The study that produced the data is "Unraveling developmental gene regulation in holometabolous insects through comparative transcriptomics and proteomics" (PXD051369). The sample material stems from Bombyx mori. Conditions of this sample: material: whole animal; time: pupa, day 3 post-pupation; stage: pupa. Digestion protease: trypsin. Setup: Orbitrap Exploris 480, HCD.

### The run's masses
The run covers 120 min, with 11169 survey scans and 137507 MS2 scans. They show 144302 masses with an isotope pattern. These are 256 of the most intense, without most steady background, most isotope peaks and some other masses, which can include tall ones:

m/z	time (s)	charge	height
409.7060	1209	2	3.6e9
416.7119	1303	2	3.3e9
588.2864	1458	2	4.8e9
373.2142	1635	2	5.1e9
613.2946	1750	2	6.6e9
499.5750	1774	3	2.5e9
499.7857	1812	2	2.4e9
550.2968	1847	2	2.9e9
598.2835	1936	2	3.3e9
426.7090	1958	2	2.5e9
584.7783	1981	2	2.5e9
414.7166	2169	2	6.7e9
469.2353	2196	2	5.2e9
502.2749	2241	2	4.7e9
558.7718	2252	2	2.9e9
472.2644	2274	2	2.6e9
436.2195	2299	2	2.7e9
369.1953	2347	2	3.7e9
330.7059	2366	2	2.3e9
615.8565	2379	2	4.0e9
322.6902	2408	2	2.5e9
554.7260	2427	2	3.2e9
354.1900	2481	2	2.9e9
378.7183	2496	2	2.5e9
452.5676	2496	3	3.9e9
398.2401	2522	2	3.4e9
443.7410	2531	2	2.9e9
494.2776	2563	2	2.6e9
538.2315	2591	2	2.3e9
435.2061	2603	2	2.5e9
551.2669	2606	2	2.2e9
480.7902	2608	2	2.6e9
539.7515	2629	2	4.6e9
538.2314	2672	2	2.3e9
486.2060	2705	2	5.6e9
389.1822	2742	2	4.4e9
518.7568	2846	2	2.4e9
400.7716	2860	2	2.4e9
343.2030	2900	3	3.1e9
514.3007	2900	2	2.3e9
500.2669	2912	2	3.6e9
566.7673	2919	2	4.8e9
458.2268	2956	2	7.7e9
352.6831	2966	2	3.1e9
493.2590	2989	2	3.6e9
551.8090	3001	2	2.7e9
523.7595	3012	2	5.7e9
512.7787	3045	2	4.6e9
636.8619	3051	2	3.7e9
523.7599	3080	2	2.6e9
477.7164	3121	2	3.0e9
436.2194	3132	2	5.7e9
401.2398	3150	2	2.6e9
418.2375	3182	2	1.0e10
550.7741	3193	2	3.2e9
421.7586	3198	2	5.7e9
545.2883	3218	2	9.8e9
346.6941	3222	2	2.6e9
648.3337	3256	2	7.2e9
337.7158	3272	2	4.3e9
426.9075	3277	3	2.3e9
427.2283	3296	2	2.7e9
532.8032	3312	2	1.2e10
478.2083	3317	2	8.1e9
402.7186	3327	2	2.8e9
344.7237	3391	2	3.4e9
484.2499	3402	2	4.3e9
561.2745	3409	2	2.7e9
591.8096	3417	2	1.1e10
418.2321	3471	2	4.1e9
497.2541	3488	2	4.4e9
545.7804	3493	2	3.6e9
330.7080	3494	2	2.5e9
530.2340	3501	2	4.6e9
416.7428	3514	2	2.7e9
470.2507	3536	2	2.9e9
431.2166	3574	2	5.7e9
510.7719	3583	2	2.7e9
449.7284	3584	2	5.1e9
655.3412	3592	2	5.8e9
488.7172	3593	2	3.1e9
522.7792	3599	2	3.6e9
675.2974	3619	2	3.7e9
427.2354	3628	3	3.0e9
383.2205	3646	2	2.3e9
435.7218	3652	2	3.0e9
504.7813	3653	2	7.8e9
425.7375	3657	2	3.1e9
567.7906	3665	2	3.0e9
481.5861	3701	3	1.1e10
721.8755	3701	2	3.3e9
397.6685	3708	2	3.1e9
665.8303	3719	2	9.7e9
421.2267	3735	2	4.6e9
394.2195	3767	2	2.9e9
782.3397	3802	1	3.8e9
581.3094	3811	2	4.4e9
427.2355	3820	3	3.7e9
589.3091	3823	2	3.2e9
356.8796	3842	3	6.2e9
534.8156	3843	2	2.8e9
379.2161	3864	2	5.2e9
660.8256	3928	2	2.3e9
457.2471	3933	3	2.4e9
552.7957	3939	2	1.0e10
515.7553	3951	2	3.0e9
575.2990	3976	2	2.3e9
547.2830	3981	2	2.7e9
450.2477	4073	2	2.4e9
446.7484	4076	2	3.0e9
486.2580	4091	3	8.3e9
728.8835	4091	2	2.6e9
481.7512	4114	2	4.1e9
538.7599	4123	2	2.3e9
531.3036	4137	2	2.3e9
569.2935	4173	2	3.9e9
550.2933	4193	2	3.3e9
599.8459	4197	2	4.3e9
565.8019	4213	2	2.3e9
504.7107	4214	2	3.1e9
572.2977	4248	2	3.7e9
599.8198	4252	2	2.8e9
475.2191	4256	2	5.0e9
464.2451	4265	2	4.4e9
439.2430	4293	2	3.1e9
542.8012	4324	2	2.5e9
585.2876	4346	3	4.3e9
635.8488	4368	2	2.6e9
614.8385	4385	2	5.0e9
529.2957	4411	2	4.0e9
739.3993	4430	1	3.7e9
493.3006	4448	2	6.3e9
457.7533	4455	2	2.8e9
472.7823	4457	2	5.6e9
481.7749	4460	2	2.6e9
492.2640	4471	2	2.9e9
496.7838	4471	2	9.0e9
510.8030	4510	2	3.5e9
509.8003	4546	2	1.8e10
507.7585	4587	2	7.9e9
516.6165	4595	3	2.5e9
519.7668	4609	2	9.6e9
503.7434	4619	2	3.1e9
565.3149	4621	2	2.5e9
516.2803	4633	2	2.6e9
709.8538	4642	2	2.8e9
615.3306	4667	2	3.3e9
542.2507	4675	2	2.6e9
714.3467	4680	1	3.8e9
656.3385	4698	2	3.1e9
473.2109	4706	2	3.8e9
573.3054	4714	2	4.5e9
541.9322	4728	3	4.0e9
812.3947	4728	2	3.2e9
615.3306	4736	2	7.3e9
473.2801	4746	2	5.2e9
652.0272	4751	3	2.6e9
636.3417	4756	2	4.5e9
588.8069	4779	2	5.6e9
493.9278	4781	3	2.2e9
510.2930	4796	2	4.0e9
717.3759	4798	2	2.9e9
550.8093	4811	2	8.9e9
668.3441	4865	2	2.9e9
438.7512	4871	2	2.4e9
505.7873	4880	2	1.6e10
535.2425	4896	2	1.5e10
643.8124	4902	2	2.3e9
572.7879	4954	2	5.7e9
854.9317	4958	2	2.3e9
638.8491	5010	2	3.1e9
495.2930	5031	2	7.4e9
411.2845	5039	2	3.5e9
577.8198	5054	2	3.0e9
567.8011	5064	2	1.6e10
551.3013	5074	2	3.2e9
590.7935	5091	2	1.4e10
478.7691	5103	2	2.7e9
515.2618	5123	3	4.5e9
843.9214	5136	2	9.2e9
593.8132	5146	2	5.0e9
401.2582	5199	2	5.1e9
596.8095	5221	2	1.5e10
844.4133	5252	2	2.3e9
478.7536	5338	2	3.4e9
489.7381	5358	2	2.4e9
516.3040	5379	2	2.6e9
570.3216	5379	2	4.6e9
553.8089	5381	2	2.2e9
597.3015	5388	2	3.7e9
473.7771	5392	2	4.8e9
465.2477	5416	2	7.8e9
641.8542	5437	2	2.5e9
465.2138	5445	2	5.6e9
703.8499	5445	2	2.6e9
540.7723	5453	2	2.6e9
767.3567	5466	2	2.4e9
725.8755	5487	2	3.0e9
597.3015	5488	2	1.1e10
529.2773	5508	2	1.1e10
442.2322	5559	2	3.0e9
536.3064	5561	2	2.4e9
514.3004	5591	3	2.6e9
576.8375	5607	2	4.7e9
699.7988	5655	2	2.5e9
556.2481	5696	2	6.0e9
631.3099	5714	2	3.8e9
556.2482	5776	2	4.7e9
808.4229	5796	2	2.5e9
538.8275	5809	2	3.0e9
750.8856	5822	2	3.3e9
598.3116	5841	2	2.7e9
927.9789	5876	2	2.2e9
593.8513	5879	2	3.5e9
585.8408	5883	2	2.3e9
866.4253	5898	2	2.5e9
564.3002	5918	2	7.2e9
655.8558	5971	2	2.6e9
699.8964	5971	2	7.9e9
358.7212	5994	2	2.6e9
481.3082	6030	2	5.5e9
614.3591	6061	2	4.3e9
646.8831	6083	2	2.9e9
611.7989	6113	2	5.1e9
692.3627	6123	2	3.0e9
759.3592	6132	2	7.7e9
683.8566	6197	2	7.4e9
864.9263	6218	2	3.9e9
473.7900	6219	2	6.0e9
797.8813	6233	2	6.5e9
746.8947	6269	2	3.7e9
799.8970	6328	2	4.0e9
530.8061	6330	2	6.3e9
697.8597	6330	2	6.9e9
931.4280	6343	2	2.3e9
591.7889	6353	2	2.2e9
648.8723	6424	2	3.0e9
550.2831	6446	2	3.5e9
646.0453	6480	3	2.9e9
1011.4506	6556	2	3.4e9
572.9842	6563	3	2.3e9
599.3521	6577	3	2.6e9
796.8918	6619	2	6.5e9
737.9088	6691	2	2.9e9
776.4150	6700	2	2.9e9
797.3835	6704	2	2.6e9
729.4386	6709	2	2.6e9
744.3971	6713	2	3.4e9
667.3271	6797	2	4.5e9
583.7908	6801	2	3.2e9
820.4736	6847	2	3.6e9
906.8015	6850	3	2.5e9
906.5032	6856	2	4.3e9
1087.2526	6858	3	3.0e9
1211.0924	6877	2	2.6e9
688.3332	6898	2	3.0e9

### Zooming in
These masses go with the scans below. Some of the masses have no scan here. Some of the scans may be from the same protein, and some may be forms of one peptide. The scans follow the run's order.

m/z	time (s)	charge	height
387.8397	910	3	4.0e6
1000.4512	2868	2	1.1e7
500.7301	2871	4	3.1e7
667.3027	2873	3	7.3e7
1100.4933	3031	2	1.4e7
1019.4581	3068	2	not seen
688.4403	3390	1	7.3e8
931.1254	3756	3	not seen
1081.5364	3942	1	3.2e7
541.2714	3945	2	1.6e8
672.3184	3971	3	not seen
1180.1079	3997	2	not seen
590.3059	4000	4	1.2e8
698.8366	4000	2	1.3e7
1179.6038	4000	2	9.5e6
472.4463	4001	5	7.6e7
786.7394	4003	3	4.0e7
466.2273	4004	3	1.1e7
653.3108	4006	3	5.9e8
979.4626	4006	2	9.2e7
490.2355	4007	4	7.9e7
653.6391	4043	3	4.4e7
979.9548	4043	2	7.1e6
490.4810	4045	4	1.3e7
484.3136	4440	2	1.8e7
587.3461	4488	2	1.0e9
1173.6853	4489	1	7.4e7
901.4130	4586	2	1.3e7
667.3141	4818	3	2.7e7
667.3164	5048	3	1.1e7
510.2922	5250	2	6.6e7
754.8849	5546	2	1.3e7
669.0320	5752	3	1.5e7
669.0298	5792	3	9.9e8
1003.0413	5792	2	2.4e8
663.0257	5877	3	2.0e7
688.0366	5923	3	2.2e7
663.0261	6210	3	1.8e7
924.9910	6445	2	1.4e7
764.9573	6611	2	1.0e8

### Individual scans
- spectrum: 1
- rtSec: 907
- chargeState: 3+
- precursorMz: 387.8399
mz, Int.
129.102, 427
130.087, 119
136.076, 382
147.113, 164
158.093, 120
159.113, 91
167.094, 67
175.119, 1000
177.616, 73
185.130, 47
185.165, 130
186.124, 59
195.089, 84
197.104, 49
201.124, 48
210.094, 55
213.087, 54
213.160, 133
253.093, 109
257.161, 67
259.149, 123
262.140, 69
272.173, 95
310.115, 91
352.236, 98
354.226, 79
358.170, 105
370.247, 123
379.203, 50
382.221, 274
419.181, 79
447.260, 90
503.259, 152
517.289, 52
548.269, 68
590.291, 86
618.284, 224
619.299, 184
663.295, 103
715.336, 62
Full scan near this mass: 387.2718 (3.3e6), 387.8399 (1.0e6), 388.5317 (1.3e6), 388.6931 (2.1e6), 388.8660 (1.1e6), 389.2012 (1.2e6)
Candidate sequences:
* DHGHPN[Deamidated]DVNR (probable, 85%)
* DHGHPNDVN[Deamidated]R (outside chance, 10%)
Too few site-determining ions to place the modification firmly.
From: Superoxide dismutase [Cu-Zn] (time, Q08J22)
Assignments, taking the likeliest candidate: 175.119 (y1), 503.259 (y4), 618.284 (y5), 715.336 (y6), 358.170 (y6 2+), 253.093 (b2), 310.115 (b3), 158.093 (y1-NH3)

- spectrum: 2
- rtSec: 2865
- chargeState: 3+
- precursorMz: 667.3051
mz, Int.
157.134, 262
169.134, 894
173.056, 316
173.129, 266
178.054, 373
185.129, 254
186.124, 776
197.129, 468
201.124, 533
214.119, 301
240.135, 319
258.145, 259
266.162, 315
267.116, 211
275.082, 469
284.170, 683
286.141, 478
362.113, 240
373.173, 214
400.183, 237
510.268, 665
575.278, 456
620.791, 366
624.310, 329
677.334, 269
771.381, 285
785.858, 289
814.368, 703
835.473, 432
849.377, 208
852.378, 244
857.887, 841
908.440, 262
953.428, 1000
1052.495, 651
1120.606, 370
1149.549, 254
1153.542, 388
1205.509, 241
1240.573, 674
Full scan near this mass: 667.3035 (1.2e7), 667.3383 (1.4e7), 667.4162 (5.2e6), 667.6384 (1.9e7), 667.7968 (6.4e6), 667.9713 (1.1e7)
Candidate sequences:
* GDLSGGC[Carbamidomethyl]LSTGSHFNPEHK (secure, 99%)
From: Superoxide dismutase [Cu-Zn] (time, Q08J22)
Assignments: 284.170 (y2), 510.268 (y4), 624.310 (y5), 771.381 (y6), 908.440 (y7), 1052.495 (y9), 1153.542 (y10), 1240.573 (y11), 620.791 (y11 2+), 677.334 (y12 2+), 785.858 (y14 2+), 814.368 (y15 2+), 857.887 (y16 2+), 173.056 (b2), 286.141 (b3), 373.173 (b4), 266.162 (y2-H2O), 849.377 (y16-NH3 2+), 258.145 (a3), 173.129 (internal LS-CO), 201.124 (internal LS), 275.082 (internal GGC[Carbamidomethyl]), 362.113 (internal SGGC[Carbamidomethyl])

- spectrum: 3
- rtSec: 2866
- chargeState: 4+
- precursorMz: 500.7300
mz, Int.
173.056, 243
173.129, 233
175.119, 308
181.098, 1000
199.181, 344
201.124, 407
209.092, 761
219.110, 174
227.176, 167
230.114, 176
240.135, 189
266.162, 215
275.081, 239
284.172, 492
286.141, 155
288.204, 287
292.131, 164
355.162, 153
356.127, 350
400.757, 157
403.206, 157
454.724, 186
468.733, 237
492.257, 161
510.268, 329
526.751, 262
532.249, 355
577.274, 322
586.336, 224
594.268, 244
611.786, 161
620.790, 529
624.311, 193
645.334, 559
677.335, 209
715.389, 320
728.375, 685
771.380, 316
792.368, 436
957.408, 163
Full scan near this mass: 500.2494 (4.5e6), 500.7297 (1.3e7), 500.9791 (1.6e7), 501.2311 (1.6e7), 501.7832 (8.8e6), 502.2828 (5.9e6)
The same neutral mass as scan 2, at another charge and at about the same time. The peaks in common include that scan's b2, b3, y2, y4, y5, y6, y11 2+ and y12 2+.
Candidate sequences:
* GDLSGGC[Carbamidomethyl]LSTGSHFNPEHK (secure, 99%)
From: Superoxide dismutase [Cu-Zn] (time, Q08J22)
Assignments: 284.172 (y2), 510.268 (y4), 624.311 (y5), 771.380 (y6), 454.724 (y7 2+), 526.751 (y9 2+), 577.274 (y10 2+), 620.790 (y11 2+), 677.335 (y12 2+), 173.056 (b2), 286.141 (b3), 266.162 (y2-H2O), 492.257 (y4-H2O), 611.786 (y11-H2O 2+), 355.162 (b4-H2O), 275.081 (internal GGC[Carbamidomethyl])

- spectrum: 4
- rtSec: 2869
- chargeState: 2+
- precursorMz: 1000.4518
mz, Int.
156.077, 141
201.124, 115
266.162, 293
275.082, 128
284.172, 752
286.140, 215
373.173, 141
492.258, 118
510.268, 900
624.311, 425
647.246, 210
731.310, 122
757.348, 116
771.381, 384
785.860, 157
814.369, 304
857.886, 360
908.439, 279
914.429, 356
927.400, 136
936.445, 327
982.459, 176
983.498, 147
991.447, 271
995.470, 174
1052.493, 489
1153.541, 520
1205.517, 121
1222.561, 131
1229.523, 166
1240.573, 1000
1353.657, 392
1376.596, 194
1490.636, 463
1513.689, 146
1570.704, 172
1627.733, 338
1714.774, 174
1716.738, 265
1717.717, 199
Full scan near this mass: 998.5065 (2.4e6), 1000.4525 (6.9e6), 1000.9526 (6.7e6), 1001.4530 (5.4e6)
The same neutral mass as scan 3, in a different charge state and at about the same time. The peaks in common include that scan's b3, y2, y4, y5 and y6.
Candidate sequences:
* GDLSGGC[Carbamidomethyl]LSTGSHFNPEHK (secure, 99%)
From: Superoxide dismutase [Cu-Zn] (time, Q08J22)
Assignments: 284.172 (y2), 510.268 (y4), 624.311 (y5), 771.381 (y6), 908.439 (y7), 995.470 (y8), 1052.493 (y9), 1153.541 (y10), 1240.573 (y11), 1353.657 (y12), 1513.689 (y13), 757.348 (y13 2+), 1570.704 (y14), 785.860 (y14 2+), 1627.733 (y15), 814.369 (y15 2+), 1714.774 (y16), 857.886 (y16 2+), 914.429 (y17 2+), 286.140 (b3), 373.173 (b4), 647.246 (b7), 1229.523 (b13), 1376.596 (b14), 1490.636 (b15), 1716.738 (b17), 927.400 (b18 2+), 266.162 (y2-H2O), 492.258 (y4-H2O), 1222.561 (y11-H2O), 991.447 (parent-H2O 2+), 201.124 (internal LS), 275.082 (internal GGC[Carbamidomethyl])

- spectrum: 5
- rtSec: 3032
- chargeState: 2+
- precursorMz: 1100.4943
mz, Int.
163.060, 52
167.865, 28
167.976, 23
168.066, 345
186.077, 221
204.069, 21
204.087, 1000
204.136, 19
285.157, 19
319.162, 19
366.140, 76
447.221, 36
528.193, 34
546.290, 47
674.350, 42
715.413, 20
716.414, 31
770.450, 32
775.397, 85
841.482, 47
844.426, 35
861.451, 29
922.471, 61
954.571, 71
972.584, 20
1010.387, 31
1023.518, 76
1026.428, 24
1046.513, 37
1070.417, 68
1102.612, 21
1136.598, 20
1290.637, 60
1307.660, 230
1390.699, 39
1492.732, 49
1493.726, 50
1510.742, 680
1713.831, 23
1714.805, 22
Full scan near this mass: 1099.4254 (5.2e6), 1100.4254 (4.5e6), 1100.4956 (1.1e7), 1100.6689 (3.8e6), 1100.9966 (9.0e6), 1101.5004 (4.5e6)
Candidate sequences:
* GN[Glycan:HexNAc2Hex3]ITFTQVQDGK (probable, 90%)
From: Superoxide dismutase [Cu-Zn] (time, Q08J22)
Assignments: 204.136 (y2), 319.162 (y3), 447.221 (y4), 546.290 (y5), 674.350 (y6), 775.397 (y7), 922.471 (y8), 1023.518 (y9), 1136.598 (y10), 285.157 (b3), 861.451 (b8), 844.426 (b8-NH3), 168.066 (oxonium HexNAc-2H2O), 186.077 (oxonium HexNAc-H2O), 204.087 (oxonium HexNAc), 366.140 (oxonium HexHexNAc), 528.193 (oxonium Hex2HexNAc), 1307.660 (Y0), 1510.742 (Y1), 1713.831 (Y2)

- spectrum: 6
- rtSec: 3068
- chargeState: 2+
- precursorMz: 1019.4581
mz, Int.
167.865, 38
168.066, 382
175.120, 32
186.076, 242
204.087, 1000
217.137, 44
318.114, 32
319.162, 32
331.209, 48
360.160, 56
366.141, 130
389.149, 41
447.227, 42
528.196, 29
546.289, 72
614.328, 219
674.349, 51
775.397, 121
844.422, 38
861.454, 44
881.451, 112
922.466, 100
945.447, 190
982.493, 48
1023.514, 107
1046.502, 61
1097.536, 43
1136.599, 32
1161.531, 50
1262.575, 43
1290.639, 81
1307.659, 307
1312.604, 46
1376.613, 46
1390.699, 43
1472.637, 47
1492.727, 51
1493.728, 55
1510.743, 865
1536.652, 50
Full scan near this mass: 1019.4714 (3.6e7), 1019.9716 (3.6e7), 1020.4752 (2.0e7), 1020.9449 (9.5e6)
Candidate sequences:
* GNITFTQVQDGK, glycosylated (about 730 Da of glycan, composition uncertain) (probable, 90%)
From: Superoxide dismutase [Cu-Zn] (time, Q08J22)
Assignments: 319.162 (y3), 546.289 (y5), 674.349 (y6), 775.397 (y7), 922.466 (y8), 1023.514 (y9), 1136.599 (y10), 861.454 (b8), 844.422 (b8-NH3), 168.066 (oxonium HexNAc-2H2O), 186.076 (oxonium HexNAc-H2O), 204.087 (oxonium HexNAc), 366.141 (oxonium HexHexNAc), 528.196 (oxonium Hex2HexNAc), 1307.659 (Y0), 1510.743 (Y1)

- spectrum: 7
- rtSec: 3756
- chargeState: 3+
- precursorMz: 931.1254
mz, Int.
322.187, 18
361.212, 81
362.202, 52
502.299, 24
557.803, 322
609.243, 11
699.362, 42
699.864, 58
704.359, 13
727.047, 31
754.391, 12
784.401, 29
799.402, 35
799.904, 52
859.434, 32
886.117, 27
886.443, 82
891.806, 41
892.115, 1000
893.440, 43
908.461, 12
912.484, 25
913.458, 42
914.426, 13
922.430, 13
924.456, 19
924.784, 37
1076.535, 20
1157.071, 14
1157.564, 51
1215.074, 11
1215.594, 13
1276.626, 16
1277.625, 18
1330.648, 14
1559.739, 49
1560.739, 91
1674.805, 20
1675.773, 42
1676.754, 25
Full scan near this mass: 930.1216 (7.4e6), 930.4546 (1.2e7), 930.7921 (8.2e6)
Candidate sequences: unassigned

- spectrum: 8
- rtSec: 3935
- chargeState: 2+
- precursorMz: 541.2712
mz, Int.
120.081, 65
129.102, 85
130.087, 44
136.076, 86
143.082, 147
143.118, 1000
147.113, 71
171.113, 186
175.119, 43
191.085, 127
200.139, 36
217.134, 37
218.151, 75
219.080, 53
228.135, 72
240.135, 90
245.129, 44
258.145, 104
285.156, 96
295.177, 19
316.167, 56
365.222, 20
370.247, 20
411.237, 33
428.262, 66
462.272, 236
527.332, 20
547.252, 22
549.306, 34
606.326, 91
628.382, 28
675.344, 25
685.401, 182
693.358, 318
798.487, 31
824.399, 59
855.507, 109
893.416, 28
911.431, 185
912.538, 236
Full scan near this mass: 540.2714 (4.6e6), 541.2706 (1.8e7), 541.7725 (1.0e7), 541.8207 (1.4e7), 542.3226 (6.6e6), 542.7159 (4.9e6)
Candidate sequences:
* VASMASEKMK (probable, 85%)
From: Ovalbumin (SERPINB14, P01012, Gallus gallus), a common contaminant
Assignments: 147.113 (y1), 693.358 (y6), 824.399 (y7), 911.431 (y8), 171.113 (b2), 258.145 (b3), 547.252 (b6), 129.102 (y1-H2O), 130.087 (y1-NH3), 675.344 (y6-H2O), 893.416 (y8-H2O), 240.135 (b3-H2O), 143.118 (a2), 191.085 (internal SM-CO), 219.080 (internal SM)

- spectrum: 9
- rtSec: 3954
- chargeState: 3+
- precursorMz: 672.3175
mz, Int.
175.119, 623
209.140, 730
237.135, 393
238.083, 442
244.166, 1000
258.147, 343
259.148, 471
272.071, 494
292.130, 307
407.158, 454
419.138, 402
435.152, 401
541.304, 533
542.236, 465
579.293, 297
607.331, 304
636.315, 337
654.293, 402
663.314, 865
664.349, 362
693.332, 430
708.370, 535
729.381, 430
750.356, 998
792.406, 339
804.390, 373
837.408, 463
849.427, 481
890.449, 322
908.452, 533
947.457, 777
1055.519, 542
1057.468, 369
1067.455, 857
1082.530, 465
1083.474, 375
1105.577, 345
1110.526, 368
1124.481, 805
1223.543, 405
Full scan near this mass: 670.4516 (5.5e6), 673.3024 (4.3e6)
Candidate sequences: no confident match

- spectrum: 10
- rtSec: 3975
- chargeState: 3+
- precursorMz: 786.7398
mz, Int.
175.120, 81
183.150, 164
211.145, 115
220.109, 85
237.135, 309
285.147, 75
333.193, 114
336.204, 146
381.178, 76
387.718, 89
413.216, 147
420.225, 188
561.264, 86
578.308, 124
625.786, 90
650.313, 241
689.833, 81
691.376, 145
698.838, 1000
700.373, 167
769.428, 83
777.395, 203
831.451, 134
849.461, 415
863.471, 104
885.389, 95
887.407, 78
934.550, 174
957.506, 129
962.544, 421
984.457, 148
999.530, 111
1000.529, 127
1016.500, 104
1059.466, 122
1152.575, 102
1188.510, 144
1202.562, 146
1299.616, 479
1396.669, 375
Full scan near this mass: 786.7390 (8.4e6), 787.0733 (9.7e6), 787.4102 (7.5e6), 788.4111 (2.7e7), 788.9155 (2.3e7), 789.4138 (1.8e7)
Candidate sequences:
* VHVQGGITGLPPGEYGFHVHEK (probable, 90%)
From: Superoxide dismutase [Cu-Zn] (time, Q08J22)
Assignments: 413.216 (y3), 1016.500 (y8), 1202.562 (y10), 1299.616 (y11), 650.313 (y11 2+), 1396.669 (y12), 698.838 (y12 2+), 237.135 (b2), 336.204 (b3), 578.308 (b6), 849.461 (b9), 962.544 (b10), 689.833 (y12-H2O 2+), 387.718 (b8-H2O 2+), 831.451 (b9-H2O), 934.550 (a10), 183.150 (internal LP-CO), 211.145 (internal LP), 381.178 (internal PPGE)

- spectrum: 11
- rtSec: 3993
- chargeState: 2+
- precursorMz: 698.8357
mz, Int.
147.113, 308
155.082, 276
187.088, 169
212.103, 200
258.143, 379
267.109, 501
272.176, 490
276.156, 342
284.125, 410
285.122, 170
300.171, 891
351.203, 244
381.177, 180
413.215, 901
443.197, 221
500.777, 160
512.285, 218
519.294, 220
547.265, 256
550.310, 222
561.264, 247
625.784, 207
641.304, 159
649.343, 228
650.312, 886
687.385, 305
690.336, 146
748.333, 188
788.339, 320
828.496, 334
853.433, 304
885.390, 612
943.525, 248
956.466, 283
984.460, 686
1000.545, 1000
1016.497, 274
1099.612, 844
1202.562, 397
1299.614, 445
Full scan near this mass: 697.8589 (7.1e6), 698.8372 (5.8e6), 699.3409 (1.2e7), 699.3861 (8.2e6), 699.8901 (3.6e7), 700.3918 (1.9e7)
Against scan 10, this peptide measures about 961.54 Da lighter. The peaks in common include that scan's y3, y8, y10, y11 and y11 2+.
Candidate sequences:
* PPGEYGFHVHEK (secure, 99%)
From: Superoxide dismutase [Cu-Zn] (time, Q08J22)
Assignments: 147.113 (y1), 276.156 (y2), 413.215 (y3), 512.285 (y4), 649.343 (y5), 853.433 (y7), 1016.497 (y8), 1202.562 (y10), 1299.614 (y11), 650.312 (y11 2+), 381.177 (b4), 748.333 (b7), 885.390 (b8), 443.197 (b8 2+), 984.460 (b9), 561.264 (b10 2+), 625.784 (b11 2+), 258.143 (y2-H2O), 641.304 (y11-H2O 2+), 956.466 (a9), 155.082 (internal PG), 267.109 (internal HE), 284.125 (internal PGE)

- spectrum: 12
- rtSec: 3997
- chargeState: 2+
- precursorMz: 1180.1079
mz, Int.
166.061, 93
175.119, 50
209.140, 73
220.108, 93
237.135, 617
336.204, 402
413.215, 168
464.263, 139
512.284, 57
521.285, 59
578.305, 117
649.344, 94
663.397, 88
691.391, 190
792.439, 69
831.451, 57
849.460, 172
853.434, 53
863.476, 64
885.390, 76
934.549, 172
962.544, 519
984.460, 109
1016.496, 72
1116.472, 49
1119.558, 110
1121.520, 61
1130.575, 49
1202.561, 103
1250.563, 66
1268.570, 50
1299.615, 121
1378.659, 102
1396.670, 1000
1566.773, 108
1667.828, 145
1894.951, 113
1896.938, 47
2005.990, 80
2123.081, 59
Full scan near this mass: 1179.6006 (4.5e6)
Candidate sequences:
* VHVQGGITGLPPGEYGFHVHEK with an M+1 precursor (secure, 99%)
From: Superoxide dismutase [Cu-Zn] (time, Q08J22)
Assignments: 413.215 (y3), 512.284 (y4), 649.344 (y5), 853.434 (y7), 1016.496 (y8), 1202.561 (y10), 1299.615 (y11), 1396.670 (y12), 1566.773 (y14), 1667.828 (y15), 1894.951 (y18), 237.135 (b2), 336.204 (b3), 464.263 (b4), 521.285 (b5), 578.305 (b6), 691.391 (b7), 792.439 (b8), 849.460 (b9), 962.544 (b10), 1378.659 (y12-H2O), 2005.990 (y19-NH3), 831.451 (b9-H2O), 209.140 (a2), 663.397 (a7), 934.549 (a10)

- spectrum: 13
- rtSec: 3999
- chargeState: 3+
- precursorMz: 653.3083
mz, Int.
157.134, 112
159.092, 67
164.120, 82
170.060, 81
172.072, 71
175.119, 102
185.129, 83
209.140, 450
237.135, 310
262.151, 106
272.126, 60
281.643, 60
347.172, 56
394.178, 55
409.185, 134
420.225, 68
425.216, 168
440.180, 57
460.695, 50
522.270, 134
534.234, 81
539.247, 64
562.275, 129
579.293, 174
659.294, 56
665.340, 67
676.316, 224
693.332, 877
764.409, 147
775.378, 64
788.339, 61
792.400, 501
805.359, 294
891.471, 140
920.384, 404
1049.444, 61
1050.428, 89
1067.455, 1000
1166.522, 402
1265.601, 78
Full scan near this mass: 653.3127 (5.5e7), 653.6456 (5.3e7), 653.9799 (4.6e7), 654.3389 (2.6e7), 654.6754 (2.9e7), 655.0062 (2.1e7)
Candidate sequences:
* HVGDLGNVVFDENHYSR (secure, 99%)
From: Superoxide dismutase [Cu-Zn] (time, Q08J22)
Assignments: 175.119 (y1), 262.151 (y2), 425.216 (y3), 562.275 (y4), 281.643 (y4 2+), 676.316 (y5), 805.359 (y6), 920.384 (y7), 460.695 (y7 2+), 1067.455 (y8), 534.234 (y8 2+), 1166.522 (y9), 1265.601 (y10), 775.378 (y13 2+), 237.135 (b2), 409.185 (b4), 522.270 (b5), 579.293 (b6), 693.332 (b7), 347.172 (b7 2+), 792.400 (b8), 891.471 (b9), 659.294 (y5-NH3), 788.339 (y6-NH3), 394.178 (y6-H2O 2+), 1049.444 (y8-H2O), 1050.428 (y8-NH3), 209.140 (a2), 665.340 (a7), 764.409 (a8), 172.072 (internal GN), 272.126 (internal VGD)

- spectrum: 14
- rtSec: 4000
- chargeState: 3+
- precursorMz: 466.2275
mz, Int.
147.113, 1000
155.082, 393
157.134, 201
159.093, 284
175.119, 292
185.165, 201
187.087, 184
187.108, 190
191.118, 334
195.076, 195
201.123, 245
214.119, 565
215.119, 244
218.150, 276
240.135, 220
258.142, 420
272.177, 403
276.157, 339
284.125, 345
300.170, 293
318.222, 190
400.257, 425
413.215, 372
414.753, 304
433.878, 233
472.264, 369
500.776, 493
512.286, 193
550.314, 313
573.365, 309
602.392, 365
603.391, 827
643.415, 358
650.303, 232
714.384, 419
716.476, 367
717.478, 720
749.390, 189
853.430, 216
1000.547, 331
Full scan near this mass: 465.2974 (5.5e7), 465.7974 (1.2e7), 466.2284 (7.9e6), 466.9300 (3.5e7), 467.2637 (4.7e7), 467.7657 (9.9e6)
Same neutral mass as scan 11, in a different charge state and at about the same time. The peaks in common include that scan's y1, y2, y3, y4, y7 and y11 2+.
Candidate sequences:
* PPGEYGFHVHEK (secure, 99%)
From: Superoxide dismutase [Cu-Zn] (time, Q08J22)
Assignments: 147.113 (y1), 276.157 (y2), 413.215 (y3), 512.286 (y4), 853.430 (y7), 650.303 (y11 2+), 433.878 (y11 3+), 258.142 (y2-H2O), 284.125 (internal PGE)

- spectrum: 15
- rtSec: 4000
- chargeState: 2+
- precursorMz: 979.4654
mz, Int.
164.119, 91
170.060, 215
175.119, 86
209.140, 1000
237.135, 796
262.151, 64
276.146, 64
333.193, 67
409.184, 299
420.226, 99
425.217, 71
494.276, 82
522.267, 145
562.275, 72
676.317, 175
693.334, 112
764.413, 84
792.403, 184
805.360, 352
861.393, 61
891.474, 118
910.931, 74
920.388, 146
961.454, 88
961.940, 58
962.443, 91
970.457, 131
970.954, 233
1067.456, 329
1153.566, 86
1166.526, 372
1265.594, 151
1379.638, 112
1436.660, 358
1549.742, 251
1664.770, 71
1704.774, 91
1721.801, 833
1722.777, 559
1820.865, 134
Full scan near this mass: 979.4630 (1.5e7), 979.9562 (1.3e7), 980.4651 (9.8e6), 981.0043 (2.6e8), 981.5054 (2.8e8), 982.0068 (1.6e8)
The same neutral mass as scan 13, at another charge and at about the same time. Recurring here: that scan's y3, y4, y5, y6, y7, y8, y9 and y10.
Candidate sequences:
* HVGDLGNVVFDENHYSR (secure, 99%)
From: Superoxide dismutase [Cu-Zn] (time, Q08J22)
Assignments: 175.119 (y1), 262.151 (y2), 425.217 (y3), 562.275 (y4), 676.317 (y5), 805.360 (y6), 920.388 (y7), 1067.456 (y8), 1166.526 (y9), 1265.594 (y10), 1379.638 (y11), 1436.660 (y12), 1549.742 (y13), 1664.770 (y14), 1721.801 (y15), 861.393 (y15 2+), 1820.865 (y16), 910.931 (y16 2+), 237.135 (b2), 409.184 (b4), 522.267 (b5), 693.334 (b7), 792.403 (b8), 891.474 (b9), 1153.566 (b11), 1704.774 (y15-NH3), 276.146 (b3-H2O), 209.140 (a2), 494.276 (a5), 970.457 (parent-H2O 2+), 970.954 (parent-NH3 2+)

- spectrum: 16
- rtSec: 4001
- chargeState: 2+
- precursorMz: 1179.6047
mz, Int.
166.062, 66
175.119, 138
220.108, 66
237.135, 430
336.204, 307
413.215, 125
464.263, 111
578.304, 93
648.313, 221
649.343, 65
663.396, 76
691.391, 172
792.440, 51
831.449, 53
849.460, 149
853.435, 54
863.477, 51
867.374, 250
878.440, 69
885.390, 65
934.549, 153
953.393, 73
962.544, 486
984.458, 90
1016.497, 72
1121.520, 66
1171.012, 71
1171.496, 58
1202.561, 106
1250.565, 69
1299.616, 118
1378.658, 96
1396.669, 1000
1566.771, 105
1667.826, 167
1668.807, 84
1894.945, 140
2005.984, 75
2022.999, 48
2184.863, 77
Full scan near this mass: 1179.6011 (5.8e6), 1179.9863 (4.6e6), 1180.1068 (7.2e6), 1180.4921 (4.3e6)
Same neutral mass as scan 10, in a different charge state and at about the same time. Recurring here: that scan's b6, b9, b10, y3, y8, y10, y11 and y12.
Candidate sequences:
* VHVQGGITGLPPGEYGFHVHEK (secure, 99%)
From: Superoxide dismutase [Cu-Zn] (time, Q08J22)
Assignments: 413.215 (y3), 649.343 (y5), 853.435 (y7), 1016.497 (y8), 1202.561 (y10), 1299.616 (y11), 1396.669 (y12), 1566.771 (y14), 1667.826 (y15), 1894.945 (y18), 2022.999 (y19), 237.135 (b2), 336.204 (b3), 464.263 (b4), 578.304 (b6), 691.391 (b7), 792.440 (b8), 849.460 (b9), 962.544 (b10), 1378.658 (y12-H2O), 2005.984 (y19-NH3), 831.449 (b9-H2O), 663.396 (a7), 934.549 (a10)

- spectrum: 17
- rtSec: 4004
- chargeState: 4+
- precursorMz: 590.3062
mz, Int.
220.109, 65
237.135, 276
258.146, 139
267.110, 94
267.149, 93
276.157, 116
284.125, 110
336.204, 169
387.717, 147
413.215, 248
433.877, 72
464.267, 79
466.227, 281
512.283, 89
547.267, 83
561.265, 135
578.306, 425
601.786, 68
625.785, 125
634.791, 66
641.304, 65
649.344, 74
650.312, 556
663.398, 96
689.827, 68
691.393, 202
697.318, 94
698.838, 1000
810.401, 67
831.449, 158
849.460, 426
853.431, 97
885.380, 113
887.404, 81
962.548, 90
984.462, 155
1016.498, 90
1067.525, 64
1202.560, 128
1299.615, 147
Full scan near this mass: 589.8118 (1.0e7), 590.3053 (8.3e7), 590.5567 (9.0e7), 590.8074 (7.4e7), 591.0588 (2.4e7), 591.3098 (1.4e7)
Same neutral mass as scan 16, in a different charge state and at about the same time. The peaks in common include that scan's b9, b10, y3, y5, y7, y8, y10 and y11.
Candidate sequences:
* VHVQGGITGLPPGEYGFHVHEK (secure, 99%)
From: Superoxide dismutase [Cu-Zn] (time, Q08J22)
Assignments: 276.157 (y2), 413.215 (y3), 512.283 (y4), 649.344 (y5), 853.431 (y7), 1016.498 (y8), 1202.560 (y10), 601.786 (y10 2+), 1299.615 (y11), 650.312 (y11 2+), 433.877 (y11 3+), 698.838 (y12 2+), 466.227 (y12 3+), 237.135 (b2), 336.204 (b3), 464.267 (b4), 578.306 (b6), 691.393 (b7), 849.460 (b9), 962.548 (b10), 258.146 (y2-H2O), 641.304 (y11-H2O 2+), 689.827 (y12-H2O 2+), 387.717 (b8-H2O 2+), 831.449 (b9-H2O), 663.398 (a7), 267.110 (internal HE), 284.125 (internal PGE)

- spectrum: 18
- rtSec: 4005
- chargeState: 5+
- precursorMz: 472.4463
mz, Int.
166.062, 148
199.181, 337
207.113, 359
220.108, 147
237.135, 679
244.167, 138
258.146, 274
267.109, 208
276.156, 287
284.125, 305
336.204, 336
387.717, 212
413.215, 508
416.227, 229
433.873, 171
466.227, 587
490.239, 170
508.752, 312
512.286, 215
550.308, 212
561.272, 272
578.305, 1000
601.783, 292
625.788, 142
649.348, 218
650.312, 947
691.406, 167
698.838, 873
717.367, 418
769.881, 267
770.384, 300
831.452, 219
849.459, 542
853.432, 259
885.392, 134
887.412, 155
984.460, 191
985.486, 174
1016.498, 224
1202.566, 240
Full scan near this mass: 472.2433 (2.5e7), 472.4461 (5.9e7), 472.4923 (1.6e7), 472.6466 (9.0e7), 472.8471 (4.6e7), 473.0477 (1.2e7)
The same neutral mass as scan 16, in a different charge state and at about the same time. The peaks in common include scan 16's b3, b6, b9, y3, y5, y7, y8 and y10.
Candidate sequences:
* VHVQGGITGLPPGEYGFHVHEK (secure, 99%)
From: Superoxide dismutase [Cu-Zn] (time, Q08J22)
Assignments: 276.156 (y2), 413.215 (y3), 207.113 (y3 2+), 512.286 (y4), 649.348 (y5), 853.432 (y7), 1016.498 (y8), 508.752 (y8 2+), 1202.566 (y10), 601.783 (y10 2+), 650.312 (y11 2+), 433.873 (y11 3+), 698.838 (y12 2+), 466.227 (y12 3+), 237.135 (b2), 336.204 (b3), 578.305 (b6), 849.459 (b9), 258.146 (y2-H2O), 387.717 (b8-H2O 2+), 831.452 (b9-H2O), 416.227 (b9-H2O 2+), 550.308 (a6), 267.109 (internal HE), 284.125 (internal PGE)

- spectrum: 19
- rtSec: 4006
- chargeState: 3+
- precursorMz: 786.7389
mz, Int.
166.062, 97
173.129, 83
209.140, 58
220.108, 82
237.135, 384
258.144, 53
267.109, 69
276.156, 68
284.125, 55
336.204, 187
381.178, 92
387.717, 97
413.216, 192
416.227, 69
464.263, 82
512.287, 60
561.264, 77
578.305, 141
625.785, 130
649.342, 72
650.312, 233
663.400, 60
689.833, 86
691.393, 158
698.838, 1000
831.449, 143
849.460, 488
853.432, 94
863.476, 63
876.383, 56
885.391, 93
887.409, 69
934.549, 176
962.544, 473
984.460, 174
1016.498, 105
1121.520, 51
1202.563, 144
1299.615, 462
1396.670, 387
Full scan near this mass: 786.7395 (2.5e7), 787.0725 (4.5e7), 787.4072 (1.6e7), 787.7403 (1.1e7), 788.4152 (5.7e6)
Same neutral mass as scan 16, in a different charge state and at about the same time. The peaks in common include scan 16's b10, y3, y5, y7, y8, y10, y11 and y12.
Candidate sequences:
* VHVQGGITGLPPGEYGFHVHEK (secure, 99%)
From: Superoxide dismutase [Cu-Zn] (time, Q08J22)
Assignments: 276.156 (y2), 413.216 (y3), 512.287 (y4), 649.342 (y5), 853.432 (y7), 1016.498 (y8), 1202.563 (y10), 1299.615 (y11), 650.312 (y11 2+), 1396.670 (y12), 698.838 (y12 2+), 237.135 (b2), 336.204 (b3), 464.263 (b4), 578.305 (b6), 691.393 (b7), 849.460 (b9), 962.544 (b10), 258.144 (y2-H2O), 689.833 (y12-H2O 2+), 387.717 (b8-H2O 2+), 831.449 (b9-H2O), 416.227 (b9-H2O 2+), 209.140 (a2), 663.400 (a7), 934.549 (a10), 267.109 (internal HE), 284.125 (internal PGE), 381.178 (internal PPGE)

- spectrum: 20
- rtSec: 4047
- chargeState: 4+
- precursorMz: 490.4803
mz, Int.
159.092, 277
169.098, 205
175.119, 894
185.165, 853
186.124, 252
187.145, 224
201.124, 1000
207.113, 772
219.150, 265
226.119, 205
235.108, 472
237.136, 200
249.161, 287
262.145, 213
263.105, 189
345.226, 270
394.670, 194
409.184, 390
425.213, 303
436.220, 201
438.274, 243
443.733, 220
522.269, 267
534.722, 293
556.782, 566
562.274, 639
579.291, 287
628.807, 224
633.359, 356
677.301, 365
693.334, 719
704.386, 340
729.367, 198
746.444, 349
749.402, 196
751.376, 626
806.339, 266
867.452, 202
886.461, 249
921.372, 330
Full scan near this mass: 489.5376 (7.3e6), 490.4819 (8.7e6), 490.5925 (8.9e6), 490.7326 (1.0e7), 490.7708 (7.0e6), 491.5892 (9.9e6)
Against scan 15, this peptide measures about 0.98 Da heavier. Recurring here: that scan's b2, b4, b5, b7, y1, y3 and y4. Moved by the same mass: that scan's y5 to 677.301, y6 to 806.339, y7 to 921.372.
Candidate sequences:
* HVGDLGNVVFDEN[Deamidated]HYSR (secure, 99%)
From: Superoxide dismutase [Cu-Zn] (time, Q08J22)
Assignments: 175.119 (y1), 425.213 (y3), 562.274 (y4), 677.301 (y5), 806.339 (y6), 921.372 (y7), 534.722 (y8 2+), 237.136 (b2), 409.184 (b4), 522.269 (b5), 579.291 (b6), 693.334 (b7), 394.670 (y6-H2O 2+)

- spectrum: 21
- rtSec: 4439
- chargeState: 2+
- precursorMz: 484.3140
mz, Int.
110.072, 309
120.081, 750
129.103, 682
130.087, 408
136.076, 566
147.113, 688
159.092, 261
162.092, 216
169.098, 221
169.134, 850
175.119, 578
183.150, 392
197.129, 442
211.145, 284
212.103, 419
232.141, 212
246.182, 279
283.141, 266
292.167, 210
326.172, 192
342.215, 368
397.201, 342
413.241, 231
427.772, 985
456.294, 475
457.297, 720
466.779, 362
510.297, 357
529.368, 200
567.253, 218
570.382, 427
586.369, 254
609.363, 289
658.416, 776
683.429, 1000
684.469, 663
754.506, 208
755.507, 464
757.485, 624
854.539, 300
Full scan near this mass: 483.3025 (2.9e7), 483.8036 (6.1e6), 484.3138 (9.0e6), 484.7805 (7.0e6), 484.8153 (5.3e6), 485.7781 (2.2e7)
Candidate sequences:
* IPVEAIVVK (secure, 99%)
From: LysM domain-containing protein (A0A8R2HRZ4)
Assignments: 147.113 (y1), 246.182 (y2), 529.368 (y5), 658.416 (y6), 757.485 (y7), 854.539 (y8), 427.772 (y8 2+), 211.145 (b2), 510.297 (b5), 129.103 (y1-H2O), 130.087 (y1-NH3), 183.150 (a2), 326.172 (internal PVE), 413.241 (internal VEAI), 609.363 (internal PVEAIV)

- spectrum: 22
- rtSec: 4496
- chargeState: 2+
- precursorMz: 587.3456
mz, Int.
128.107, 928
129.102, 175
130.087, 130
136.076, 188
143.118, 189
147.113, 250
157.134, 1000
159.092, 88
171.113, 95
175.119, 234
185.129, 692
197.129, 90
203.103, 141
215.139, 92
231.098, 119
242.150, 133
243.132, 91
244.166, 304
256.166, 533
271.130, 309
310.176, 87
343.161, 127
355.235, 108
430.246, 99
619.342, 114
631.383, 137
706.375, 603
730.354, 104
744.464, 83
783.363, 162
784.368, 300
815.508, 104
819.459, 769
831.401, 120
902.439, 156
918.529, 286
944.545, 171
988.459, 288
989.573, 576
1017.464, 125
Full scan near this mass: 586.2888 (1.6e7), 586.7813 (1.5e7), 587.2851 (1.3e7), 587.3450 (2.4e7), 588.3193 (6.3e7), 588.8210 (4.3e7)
Candidate sequences:
* AIAVLSTETIR (secure, 99%)
From: Superoxide dismutase [Cu-Zn] (time, Q08J22)
Assignments: 175.119 (y1), 619.342 (y5), 310.176 (y5 2+), 706.375 (y6), 819.459 (y7), 918.529 (y8), 989.573 (y9), 185.129 (b2), 256.166 (b3), 355.235 (b4), 157.134 (a2), 143.118 (internal AV-CO), 171.113 (internal AV), 197.129 (internal TI-H2O), 203.103 (internal TE-CO), 215.139 (internal TI), 231.098 (internal TE)

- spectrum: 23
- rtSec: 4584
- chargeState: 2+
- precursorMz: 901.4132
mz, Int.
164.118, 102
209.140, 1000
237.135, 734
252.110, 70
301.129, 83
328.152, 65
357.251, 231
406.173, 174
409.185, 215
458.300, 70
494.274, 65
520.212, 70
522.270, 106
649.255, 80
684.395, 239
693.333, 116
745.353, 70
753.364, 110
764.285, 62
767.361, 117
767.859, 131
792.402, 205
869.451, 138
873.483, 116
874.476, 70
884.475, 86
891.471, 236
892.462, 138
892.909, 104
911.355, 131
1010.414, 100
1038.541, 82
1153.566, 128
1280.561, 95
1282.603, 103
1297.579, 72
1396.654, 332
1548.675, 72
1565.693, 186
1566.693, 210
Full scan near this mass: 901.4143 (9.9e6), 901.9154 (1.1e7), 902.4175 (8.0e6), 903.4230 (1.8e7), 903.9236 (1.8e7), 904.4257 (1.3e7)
Compared with scan 13, the neutral mass is about 156.09 Da lighter. Shared peaks include that scan's b2, b4, b5, b7, b8 and b9. Shifted by that mass: scan 13's y4 to 406.173 (y3 here), y5 to 520.212 (y4 here), y6 to 649.255 (y5 here), y7 to 764.285 (y6 here), y8 to 911.355 (y7 here).
Candidate sequences:
* HVGDLGNVVFDENHYS (secure, 99%)
From: Superoxide dismutase [Cu-Zn] (time, Q08J22)
Assignments: 406.173 (y3), 520.212 (y4), 649.255 (y5), 764.285 (y6), 911.355 (y7), 1010.414 (y8), 1280.561 (y11), 1565.693 (y14), 237.135 (b2), 409.185 (b4), 522.270 (b5), 693.333 (b7), 792.402 (b8), 891.471 (b9), 1038.541 (b10), 1153.566 (b11), 1282.603 (b12), 1396.654 (b13), 767.361 (b14 2+), 1548.675 (y14-NH3), 209.140 (a2), 494.274 (a5), 892.909 (parent-NH3 2+), 252.110 (internal NH), 301.129 (internal HY), 767.859 (b14 2+ 13C), 1566.693 (y14 13C)

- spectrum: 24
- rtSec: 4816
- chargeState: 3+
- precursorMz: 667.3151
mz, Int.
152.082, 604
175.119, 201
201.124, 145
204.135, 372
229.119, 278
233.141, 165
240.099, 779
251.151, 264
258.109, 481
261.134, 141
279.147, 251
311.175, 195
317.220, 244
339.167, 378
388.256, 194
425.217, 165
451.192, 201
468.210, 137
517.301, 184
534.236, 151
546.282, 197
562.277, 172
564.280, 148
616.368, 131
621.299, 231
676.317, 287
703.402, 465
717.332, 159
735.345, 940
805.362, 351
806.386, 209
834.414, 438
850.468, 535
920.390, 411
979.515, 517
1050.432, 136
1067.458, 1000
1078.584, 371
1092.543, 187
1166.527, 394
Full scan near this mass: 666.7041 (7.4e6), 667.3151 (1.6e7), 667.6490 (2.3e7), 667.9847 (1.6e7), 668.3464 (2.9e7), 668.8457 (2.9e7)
Compared with scan 15, this peptide measures about 42.01 Da heavier. Recurring here: that scan's y1, y3, y4, y5, y6, y7, y8 and y9. Shifted by that mass: scan 15's b2 to 279.147, b4 to 451.192, b5 to 564.280, b7 to 735.345, b8 to 834.414.
Candidate sequences:
* [Acetyl]-HVGDLGNVVFDENHYSR (favoured, 80%)
From: Superoxide dismutase [Cu-Zn] (time, Q08J22), if the peptide is right
Assignments: 175.119 (y1), 425.217 (y3), 562.277 (y4), 676.317 (y5), 805.362 (y6), 920.390 (y7), 1067.458 (y8), 534.236 (y8 2+), 1166.527 (y9), 279.147 (b2), 451.192 (b4), 564.280 (b5), 621.299 (b6), 735.345 (b7), 834.414 (b8), 1050.432 (y8-NH3), 261.134 (b2-H2O), 717.332 (b7-H2O), 152.082 (a1), 251.151 (a2), 201.124 (internal DL-CO), 229.119 (internal DL)

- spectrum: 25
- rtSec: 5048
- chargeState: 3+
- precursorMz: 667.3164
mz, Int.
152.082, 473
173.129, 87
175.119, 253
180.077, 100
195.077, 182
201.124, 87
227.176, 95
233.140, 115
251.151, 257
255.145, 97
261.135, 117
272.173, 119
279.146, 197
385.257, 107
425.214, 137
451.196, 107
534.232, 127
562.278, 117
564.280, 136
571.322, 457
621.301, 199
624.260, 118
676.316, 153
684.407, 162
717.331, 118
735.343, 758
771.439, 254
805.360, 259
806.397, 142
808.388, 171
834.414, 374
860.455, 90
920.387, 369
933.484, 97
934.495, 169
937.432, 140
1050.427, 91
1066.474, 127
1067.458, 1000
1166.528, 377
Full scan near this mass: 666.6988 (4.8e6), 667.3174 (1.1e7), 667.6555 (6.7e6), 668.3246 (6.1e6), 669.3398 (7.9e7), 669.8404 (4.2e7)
Against scan 15, this peptide measures about 42.01 Da heavier. Shared peaks include scan 15's y1, y3, y4, y5, y6, y7, y8 and y9. Moved by the same mass: scan 15's b2 to 279.146, b4 to 451.196, b5 to 564.280, b7 to 735.343, b8 to 834.414.
Candidate sequences:
* [Acetyl]-HVGDLGNVVFDENHYSR (probable, 85%)
From: Superoxide dismutase [Cu-Zn] (time, Q08J22)
Assignments: 175.119 (y1), 425.214 (y3), 562.278 (y4), 676.316 (y5), 805.360 (y6), 920.387 (y7), 1067.458 (y8), 534.232 (y8 2+), 1166.528 (y9), 180.077 (b1), 279.146 (b2), 451.196 (b4), 564.280 (b5), 621.301 (b6), 735.343 (b7), 834.414 (b8), 933.484 (b9), 1050.427 (y8-NH3), 261.135 (b2-H2O), 717.331 (b7-H2O), 152.082 (a1), 251.151 (a2)

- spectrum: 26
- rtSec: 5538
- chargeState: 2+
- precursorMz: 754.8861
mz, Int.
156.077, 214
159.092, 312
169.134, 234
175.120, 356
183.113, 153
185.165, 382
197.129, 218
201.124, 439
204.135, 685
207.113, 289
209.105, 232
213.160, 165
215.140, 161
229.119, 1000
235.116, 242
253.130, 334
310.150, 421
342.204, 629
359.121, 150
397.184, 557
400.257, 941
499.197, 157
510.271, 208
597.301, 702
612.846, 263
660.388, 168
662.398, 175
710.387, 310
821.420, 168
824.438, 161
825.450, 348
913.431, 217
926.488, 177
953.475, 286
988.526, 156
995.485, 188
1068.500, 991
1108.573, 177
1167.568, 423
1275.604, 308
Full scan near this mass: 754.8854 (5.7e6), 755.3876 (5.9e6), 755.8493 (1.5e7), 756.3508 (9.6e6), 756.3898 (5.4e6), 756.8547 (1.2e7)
Candidate sequences:
* IDLVDDQISLSGPH (secure, 99%)
From: Superoxide dismutase [Cu-Zn] (time, Q08J22)
Assignments: 156.077 (y1), 253.130 (y2), 310.150 (y3), 397.184 (y4), 510.271 (y5), 597.301 (y6), 710.387 (y7), 953.475 (y9), 1068.500 (y10), 1167.568 (y11), 229.119 (b2), 342.204 (b3), 821.420 (y8-NH3), 201.124 (a2), 185.165 (internal LV-CO), 213.160 (internal LV), 359.121 (internal DDQ)

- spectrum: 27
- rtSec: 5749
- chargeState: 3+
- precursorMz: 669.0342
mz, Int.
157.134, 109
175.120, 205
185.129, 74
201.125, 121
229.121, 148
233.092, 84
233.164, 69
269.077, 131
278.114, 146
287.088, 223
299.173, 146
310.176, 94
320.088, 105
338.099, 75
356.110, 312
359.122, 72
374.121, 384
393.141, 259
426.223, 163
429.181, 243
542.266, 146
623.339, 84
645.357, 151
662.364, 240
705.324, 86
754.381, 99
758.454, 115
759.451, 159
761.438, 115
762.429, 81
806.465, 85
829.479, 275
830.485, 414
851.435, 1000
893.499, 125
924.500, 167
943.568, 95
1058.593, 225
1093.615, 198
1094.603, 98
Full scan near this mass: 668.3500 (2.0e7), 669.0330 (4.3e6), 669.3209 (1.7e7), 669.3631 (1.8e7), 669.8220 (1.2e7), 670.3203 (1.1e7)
Compared with scan 26, this peptide measures about 496.32 Da heavier. Recurring here: that scan's b2. Moved by the same mass: scan 26's y3 to 806.465 (y8 here), y4 to 893.499 (y9 here), y6 to 1093.615 (y11 here).
Candidate sequences:
* IDLVDDQISLSGPHGIIGR (probable, 90%)
From: Superoxide dismutase [Cu-Zn] (time, Q08J22)
Assignments: 175.120 (y1), 806.465 (y8), 893.499 (y9), 1093.615 (y11), 229.121 (b2), 201.125 (a2)

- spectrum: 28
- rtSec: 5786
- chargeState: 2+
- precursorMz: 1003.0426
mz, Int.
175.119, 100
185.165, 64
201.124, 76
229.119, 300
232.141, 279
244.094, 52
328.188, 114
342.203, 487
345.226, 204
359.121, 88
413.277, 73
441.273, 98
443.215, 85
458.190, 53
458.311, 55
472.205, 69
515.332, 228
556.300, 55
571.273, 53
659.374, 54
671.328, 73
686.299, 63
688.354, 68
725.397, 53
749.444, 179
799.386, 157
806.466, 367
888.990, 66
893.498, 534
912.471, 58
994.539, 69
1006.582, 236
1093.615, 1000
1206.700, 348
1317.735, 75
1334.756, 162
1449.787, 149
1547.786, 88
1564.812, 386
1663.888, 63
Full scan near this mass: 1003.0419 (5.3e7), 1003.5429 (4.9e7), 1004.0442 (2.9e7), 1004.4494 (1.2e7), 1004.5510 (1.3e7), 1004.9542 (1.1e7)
Same neutral mass as scan 27, at another charge. Shared peaks include that scan's b2, y1, y8, y9 and y11.
Candidate sequences:
* IDLVDDQISLSGPHGIIGR (secure, 99%)
From: Superoxide dismutase [Cu-Zn] (time, Q08J22)
Assignments: 175.119 (y1), 232.141 (y2), 345.226 (y3), 458.311 (y4), 515.332 (y5), 749.444 (y7), 806.466 (y8), 893.498 (y9), 1006.582 (y10), 1093.615 (y11), 1206.700 (y12), 1334.756 (y13), 1449.787 (y14), 725.397 (y14 2+), 1564.812 (y15), 1663.888 (y16), 888.990 (y17 2+), 229.119 (b2), 342.203 (b3), 441.273 (b4), 556.300 (b5), 671.328 (b6), 799.386 (b7), 912.471 (b8), 1547.786 (b15), 1317.735 (y13-NH3), 659.374 (y13-NH3 2+), 201.124 (a2), 413.277 (a4), 244.094 (internal DQ), 328.188 (internal DLV), 359.121 (internal DDQ), 443.215 (internal DLVD), 458.190 (internal VDDQ), 472.205 (internal DDQI)

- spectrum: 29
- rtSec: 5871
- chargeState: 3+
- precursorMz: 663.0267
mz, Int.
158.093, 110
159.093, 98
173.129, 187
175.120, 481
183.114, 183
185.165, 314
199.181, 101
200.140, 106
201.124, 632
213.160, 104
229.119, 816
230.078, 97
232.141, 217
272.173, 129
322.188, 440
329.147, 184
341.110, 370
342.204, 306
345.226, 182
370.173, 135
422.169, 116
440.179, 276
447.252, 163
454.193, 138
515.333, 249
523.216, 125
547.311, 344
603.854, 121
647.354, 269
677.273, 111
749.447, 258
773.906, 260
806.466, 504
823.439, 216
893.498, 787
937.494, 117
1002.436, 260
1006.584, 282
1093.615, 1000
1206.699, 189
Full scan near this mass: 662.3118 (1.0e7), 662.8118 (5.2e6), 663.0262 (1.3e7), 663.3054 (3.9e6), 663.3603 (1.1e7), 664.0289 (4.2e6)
Candidate sequences:
* IDLVD[Dehydrated]DQISLSGPHGIIGR (uncertain, 45%)
* IDLVDD[Dehydrated]QISLSGPHGIIGR (uncertain, 45%)
Too few site-determining ions to place the modification firmly.
From: Superoxide dismutase [Cu-Zn] (time, Q08J22)
Assignments, taking the likeliest candidate: 175.120 (y1), 232.141 (y2), 345.226 (y3), 515.333 (y5), 749.447 (y7), 806.466 (y8), 893.498 (y9), 447.252 (y9 2+), 1006.584 (y10), 1093.615 (y11), 547.311 (y11 2+), 1206.699 (y12), 603.854 (y12 2+), 773.906 (y15 2+), 823.439 (y16 2+), 937.494 (y18 2+), 229.119 (b2), 342.204 (b3), 158.093 (y1-NH3), 201.124 (a2), 185.165 (internal LV-CO), 213.160 (internal LV), 341.110 (internal D[Dehydrated]DQ), 440.179 (internal VD[Dehydrated]DQ), 454.193 (internal D[Dehydrated]DQI)

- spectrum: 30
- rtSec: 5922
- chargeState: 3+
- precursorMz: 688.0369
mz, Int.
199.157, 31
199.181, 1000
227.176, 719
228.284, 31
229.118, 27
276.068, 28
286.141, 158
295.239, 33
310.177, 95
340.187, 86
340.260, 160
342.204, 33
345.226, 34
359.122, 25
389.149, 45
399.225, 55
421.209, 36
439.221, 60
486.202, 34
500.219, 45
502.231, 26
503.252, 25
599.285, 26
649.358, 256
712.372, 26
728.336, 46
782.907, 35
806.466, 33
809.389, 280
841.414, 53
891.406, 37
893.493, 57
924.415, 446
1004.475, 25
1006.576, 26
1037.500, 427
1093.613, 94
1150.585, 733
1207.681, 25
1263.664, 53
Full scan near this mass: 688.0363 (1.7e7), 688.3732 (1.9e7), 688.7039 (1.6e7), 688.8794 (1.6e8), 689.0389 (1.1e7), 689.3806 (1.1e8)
Candidate sequences:
* [Carbamidomethyl]-IDLVDDQISLSGPHGIIGR (outside chance, 35%)
From: Superoxide dismutase [Cu-Zn] (time, Q08J22), if the peptide is right
Assignments: 345.226 (y3), 806.466 (y8), 893.493 (y9), 1006.576 (y10), 1093.613 (y11), 782.907 (y15 2+), 286.141 (b2), 399.225 (b3)

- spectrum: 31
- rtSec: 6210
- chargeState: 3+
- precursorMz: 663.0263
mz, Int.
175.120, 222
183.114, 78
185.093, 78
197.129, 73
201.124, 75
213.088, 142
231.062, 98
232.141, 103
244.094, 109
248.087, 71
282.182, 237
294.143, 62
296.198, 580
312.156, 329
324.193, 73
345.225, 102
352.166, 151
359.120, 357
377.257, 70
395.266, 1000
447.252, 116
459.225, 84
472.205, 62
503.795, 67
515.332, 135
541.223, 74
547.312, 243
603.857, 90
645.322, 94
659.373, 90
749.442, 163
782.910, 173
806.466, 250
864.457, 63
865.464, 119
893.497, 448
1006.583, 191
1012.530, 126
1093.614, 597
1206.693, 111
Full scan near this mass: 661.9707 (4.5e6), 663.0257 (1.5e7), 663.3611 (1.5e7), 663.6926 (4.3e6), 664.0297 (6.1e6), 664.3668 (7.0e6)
Relative to scan 28, this peptide measures about 18.01 Da lighter. The peaks in common include that scan's y3, y5, y7, y8, y9, y10, y11 and y12. Moved by the same mass: that scan's b3 to 324.193.
Candidate sequences:
* ID[Dehydrated]LVDDQISLSGPHGIIGR (probable, 85%)
From: Superoxide dismutase [Cu-Zn] (time, Q08J22)
Assignments: 175.120 (y1), 232.141 (y2), 345.225 (y3), 515.332 (y5), 749.442 (y7), 806.466 (y8), 893.497 (y9), 447.252 (y9 2+), 1006.583 (y10), 503.795 (y10 2+), 1093.614 (y11), 547.312 (y11 2+), 1206.693 (y12), 603.857 (y12 2+), 782.910 (y15 2+), 324.193 (b3), 659.373 (y13-NH3 2+), 183.114 (a2), 296.198 (a3), 201.124 (internal IS), 231.062 (internal DD), 244.094 (internal DQ), 359.120 (internal DDQ), 472.205 (internal DDQI)

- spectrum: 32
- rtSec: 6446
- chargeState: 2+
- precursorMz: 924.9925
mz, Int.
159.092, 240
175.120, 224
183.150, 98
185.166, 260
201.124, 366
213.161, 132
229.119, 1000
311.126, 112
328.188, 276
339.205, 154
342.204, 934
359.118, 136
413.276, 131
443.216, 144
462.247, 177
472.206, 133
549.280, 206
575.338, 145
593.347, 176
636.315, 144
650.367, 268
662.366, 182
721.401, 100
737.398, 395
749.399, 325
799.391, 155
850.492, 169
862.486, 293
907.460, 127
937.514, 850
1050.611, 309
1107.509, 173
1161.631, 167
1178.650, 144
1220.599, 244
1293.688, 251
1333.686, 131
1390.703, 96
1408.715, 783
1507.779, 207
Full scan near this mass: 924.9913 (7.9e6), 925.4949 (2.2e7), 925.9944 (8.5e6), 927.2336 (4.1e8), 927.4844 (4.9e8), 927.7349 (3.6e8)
Against scan 28, the neutral mass is about 156.10 Da lighter. The peaks in common include that scan's b2, b3 and b7. Moved by the same mass: that scan's y7 to 593.347 (y6 here), y8 to 650.367 (y7 here), y9 to 737.398 (y8 here), y10 to 850.492 (y9 here), y11 to 937.514 (y10 here).
Candidate sequences:
* IDLVDDQISLSGPHGIIG (secure, 99%)
From: Superoxide dismutase [Cu-Zn] (time, Q08J22)
Assignments: 593.347 (y6), 650.367 (y7), 737.398 (y8), 850.492 (y9), 937.514 (y10), 1050.611 (y11), 1178.650 (y12), 1293.688 (y13), 1408.715 (y14), 1507.779 (y15), 229.119 (b2), 342.204 (b3), 799.391 (b7), 1161.631 (y12-NH3), 1390.703 (y14-H2O), 201.124 (a2), 185.166 (internal LV-CO), 213.161 (internal LV), 328.188 (internal DLV), 443.216 (internal DLVD), 472.206 (internal DDQI)

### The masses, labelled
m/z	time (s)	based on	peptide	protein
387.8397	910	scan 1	DHGHPN[Deamidated]DVNR (site uncertain)	time
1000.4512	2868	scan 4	GDLSGGC[Carbamidomethyl]LSTGSHFNPEHK	time
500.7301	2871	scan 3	GDLSGGC[Carbamidomethyl]LSTGSHFNPEHK	time
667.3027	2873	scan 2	GDLSGGC[Carbamidomethyl]LSTGSHFNPEHK	time
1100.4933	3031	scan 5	GN[Glycan:HexNAc2Hex3]ITFTQVQDGK	time
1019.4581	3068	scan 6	GNITFTQVQDGK carrying about 730 Da of N-glycan of unsettled composition	time
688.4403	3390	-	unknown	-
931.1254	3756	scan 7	unknown	-
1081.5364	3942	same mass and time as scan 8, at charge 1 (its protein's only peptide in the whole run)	VASMASEKMK	SERPINB14 of Gallus gallus, a contaminant (rests on one peptide)
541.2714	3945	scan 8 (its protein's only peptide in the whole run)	VASMASEKMK	SERPINB14 of Gallus gallus, a contaminant (rests on one peptide)
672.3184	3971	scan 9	unknown	-
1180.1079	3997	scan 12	VHVQGGITGLPPGEYGFHVHEK with an M+1 precursor	time
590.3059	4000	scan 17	VHVQGGITGLPPGEYGFHVHEK	time
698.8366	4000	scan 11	PPGEYGFHVHEK	time
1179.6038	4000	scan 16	VHVQGGITGLPPGEYGFHVHEK	time
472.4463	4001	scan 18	VHVQGGITGLPPGEYGFHVHEK	time
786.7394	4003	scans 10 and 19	VHVQGGITGLPPGEYGFHVHEK	time
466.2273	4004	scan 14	PPGEYGFHVHEK	time
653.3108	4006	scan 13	HVGDLGNVVFDENHYSR	time
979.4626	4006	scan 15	HVGDLGNVVFDENHYSR	time
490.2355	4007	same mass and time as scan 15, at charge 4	HVGDLGNVVFDENHYSR	time
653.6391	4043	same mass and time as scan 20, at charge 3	HVGDLGNVVFDEN[Deamidated]HYSR	time
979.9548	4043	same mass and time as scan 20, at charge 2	HVGDLGNVVFDEN[Deamidated]HYSR	time
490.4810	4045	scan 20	HVGDLGNVVFDEN[Deamidated]HYSR	time
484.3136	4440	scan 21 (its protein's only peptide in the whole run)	IPVEAIVVK	LysM domain-containing protein (A0A8R2HRZ4) (rests on one peptide)
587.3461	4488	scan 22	AIAVLSTETIR	time
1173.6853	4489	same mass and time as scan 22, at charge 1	AIAVLSTETIR	time
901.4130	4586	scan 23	HVGDLGNVVFDENHYS	time
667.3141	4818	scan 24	[Acetyl]-HVGDLGNVVFDENHYSR (uncertain)	time, if the peptide is right
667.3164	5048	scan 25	[Acetyl]-HVGDLGNVVFDENHYSR	time
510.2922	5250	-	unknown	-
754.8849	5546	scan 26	IDLVDDQISLSGPH	time
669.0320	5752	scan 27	IDLVDDQISLSGPHGIIGR	time
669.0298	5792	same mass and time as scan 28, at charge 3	IDLVDDQISLSGPHGIIGR	time
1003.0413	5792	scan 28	IDLVDDQISLSGPHGIIGR	time
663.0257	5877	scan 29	IDLVD[Dehydrated]DQISLSGPHGIIGR (site uncertain)	time
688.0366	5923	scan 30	[Carbamidomethyl]-IDLVDDQISLSGPHGIIGR (only a guess)	time, if the peptide is right
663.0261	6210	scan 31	ID[Dehydrated]LVDDQISLSGPHGIIGR	time
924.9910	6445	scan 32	IDLVDDQISLSGPHGIIG	time
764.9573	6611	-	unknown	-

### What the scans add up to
- Scans 1, 2, 3, 4, 5, 6, 10, 11, 12, 13, 14, 15, 16, 17, 18, 19, 20, 22, 23, 25, 26, 27, 28, 29, 31 and 32: 11 peptides of Superoxide dismutase [Cu-Zn] (time, Q08J22). These scans cover residues 26-135 of its 172 residues. Scans 24 and 30 may belong here too.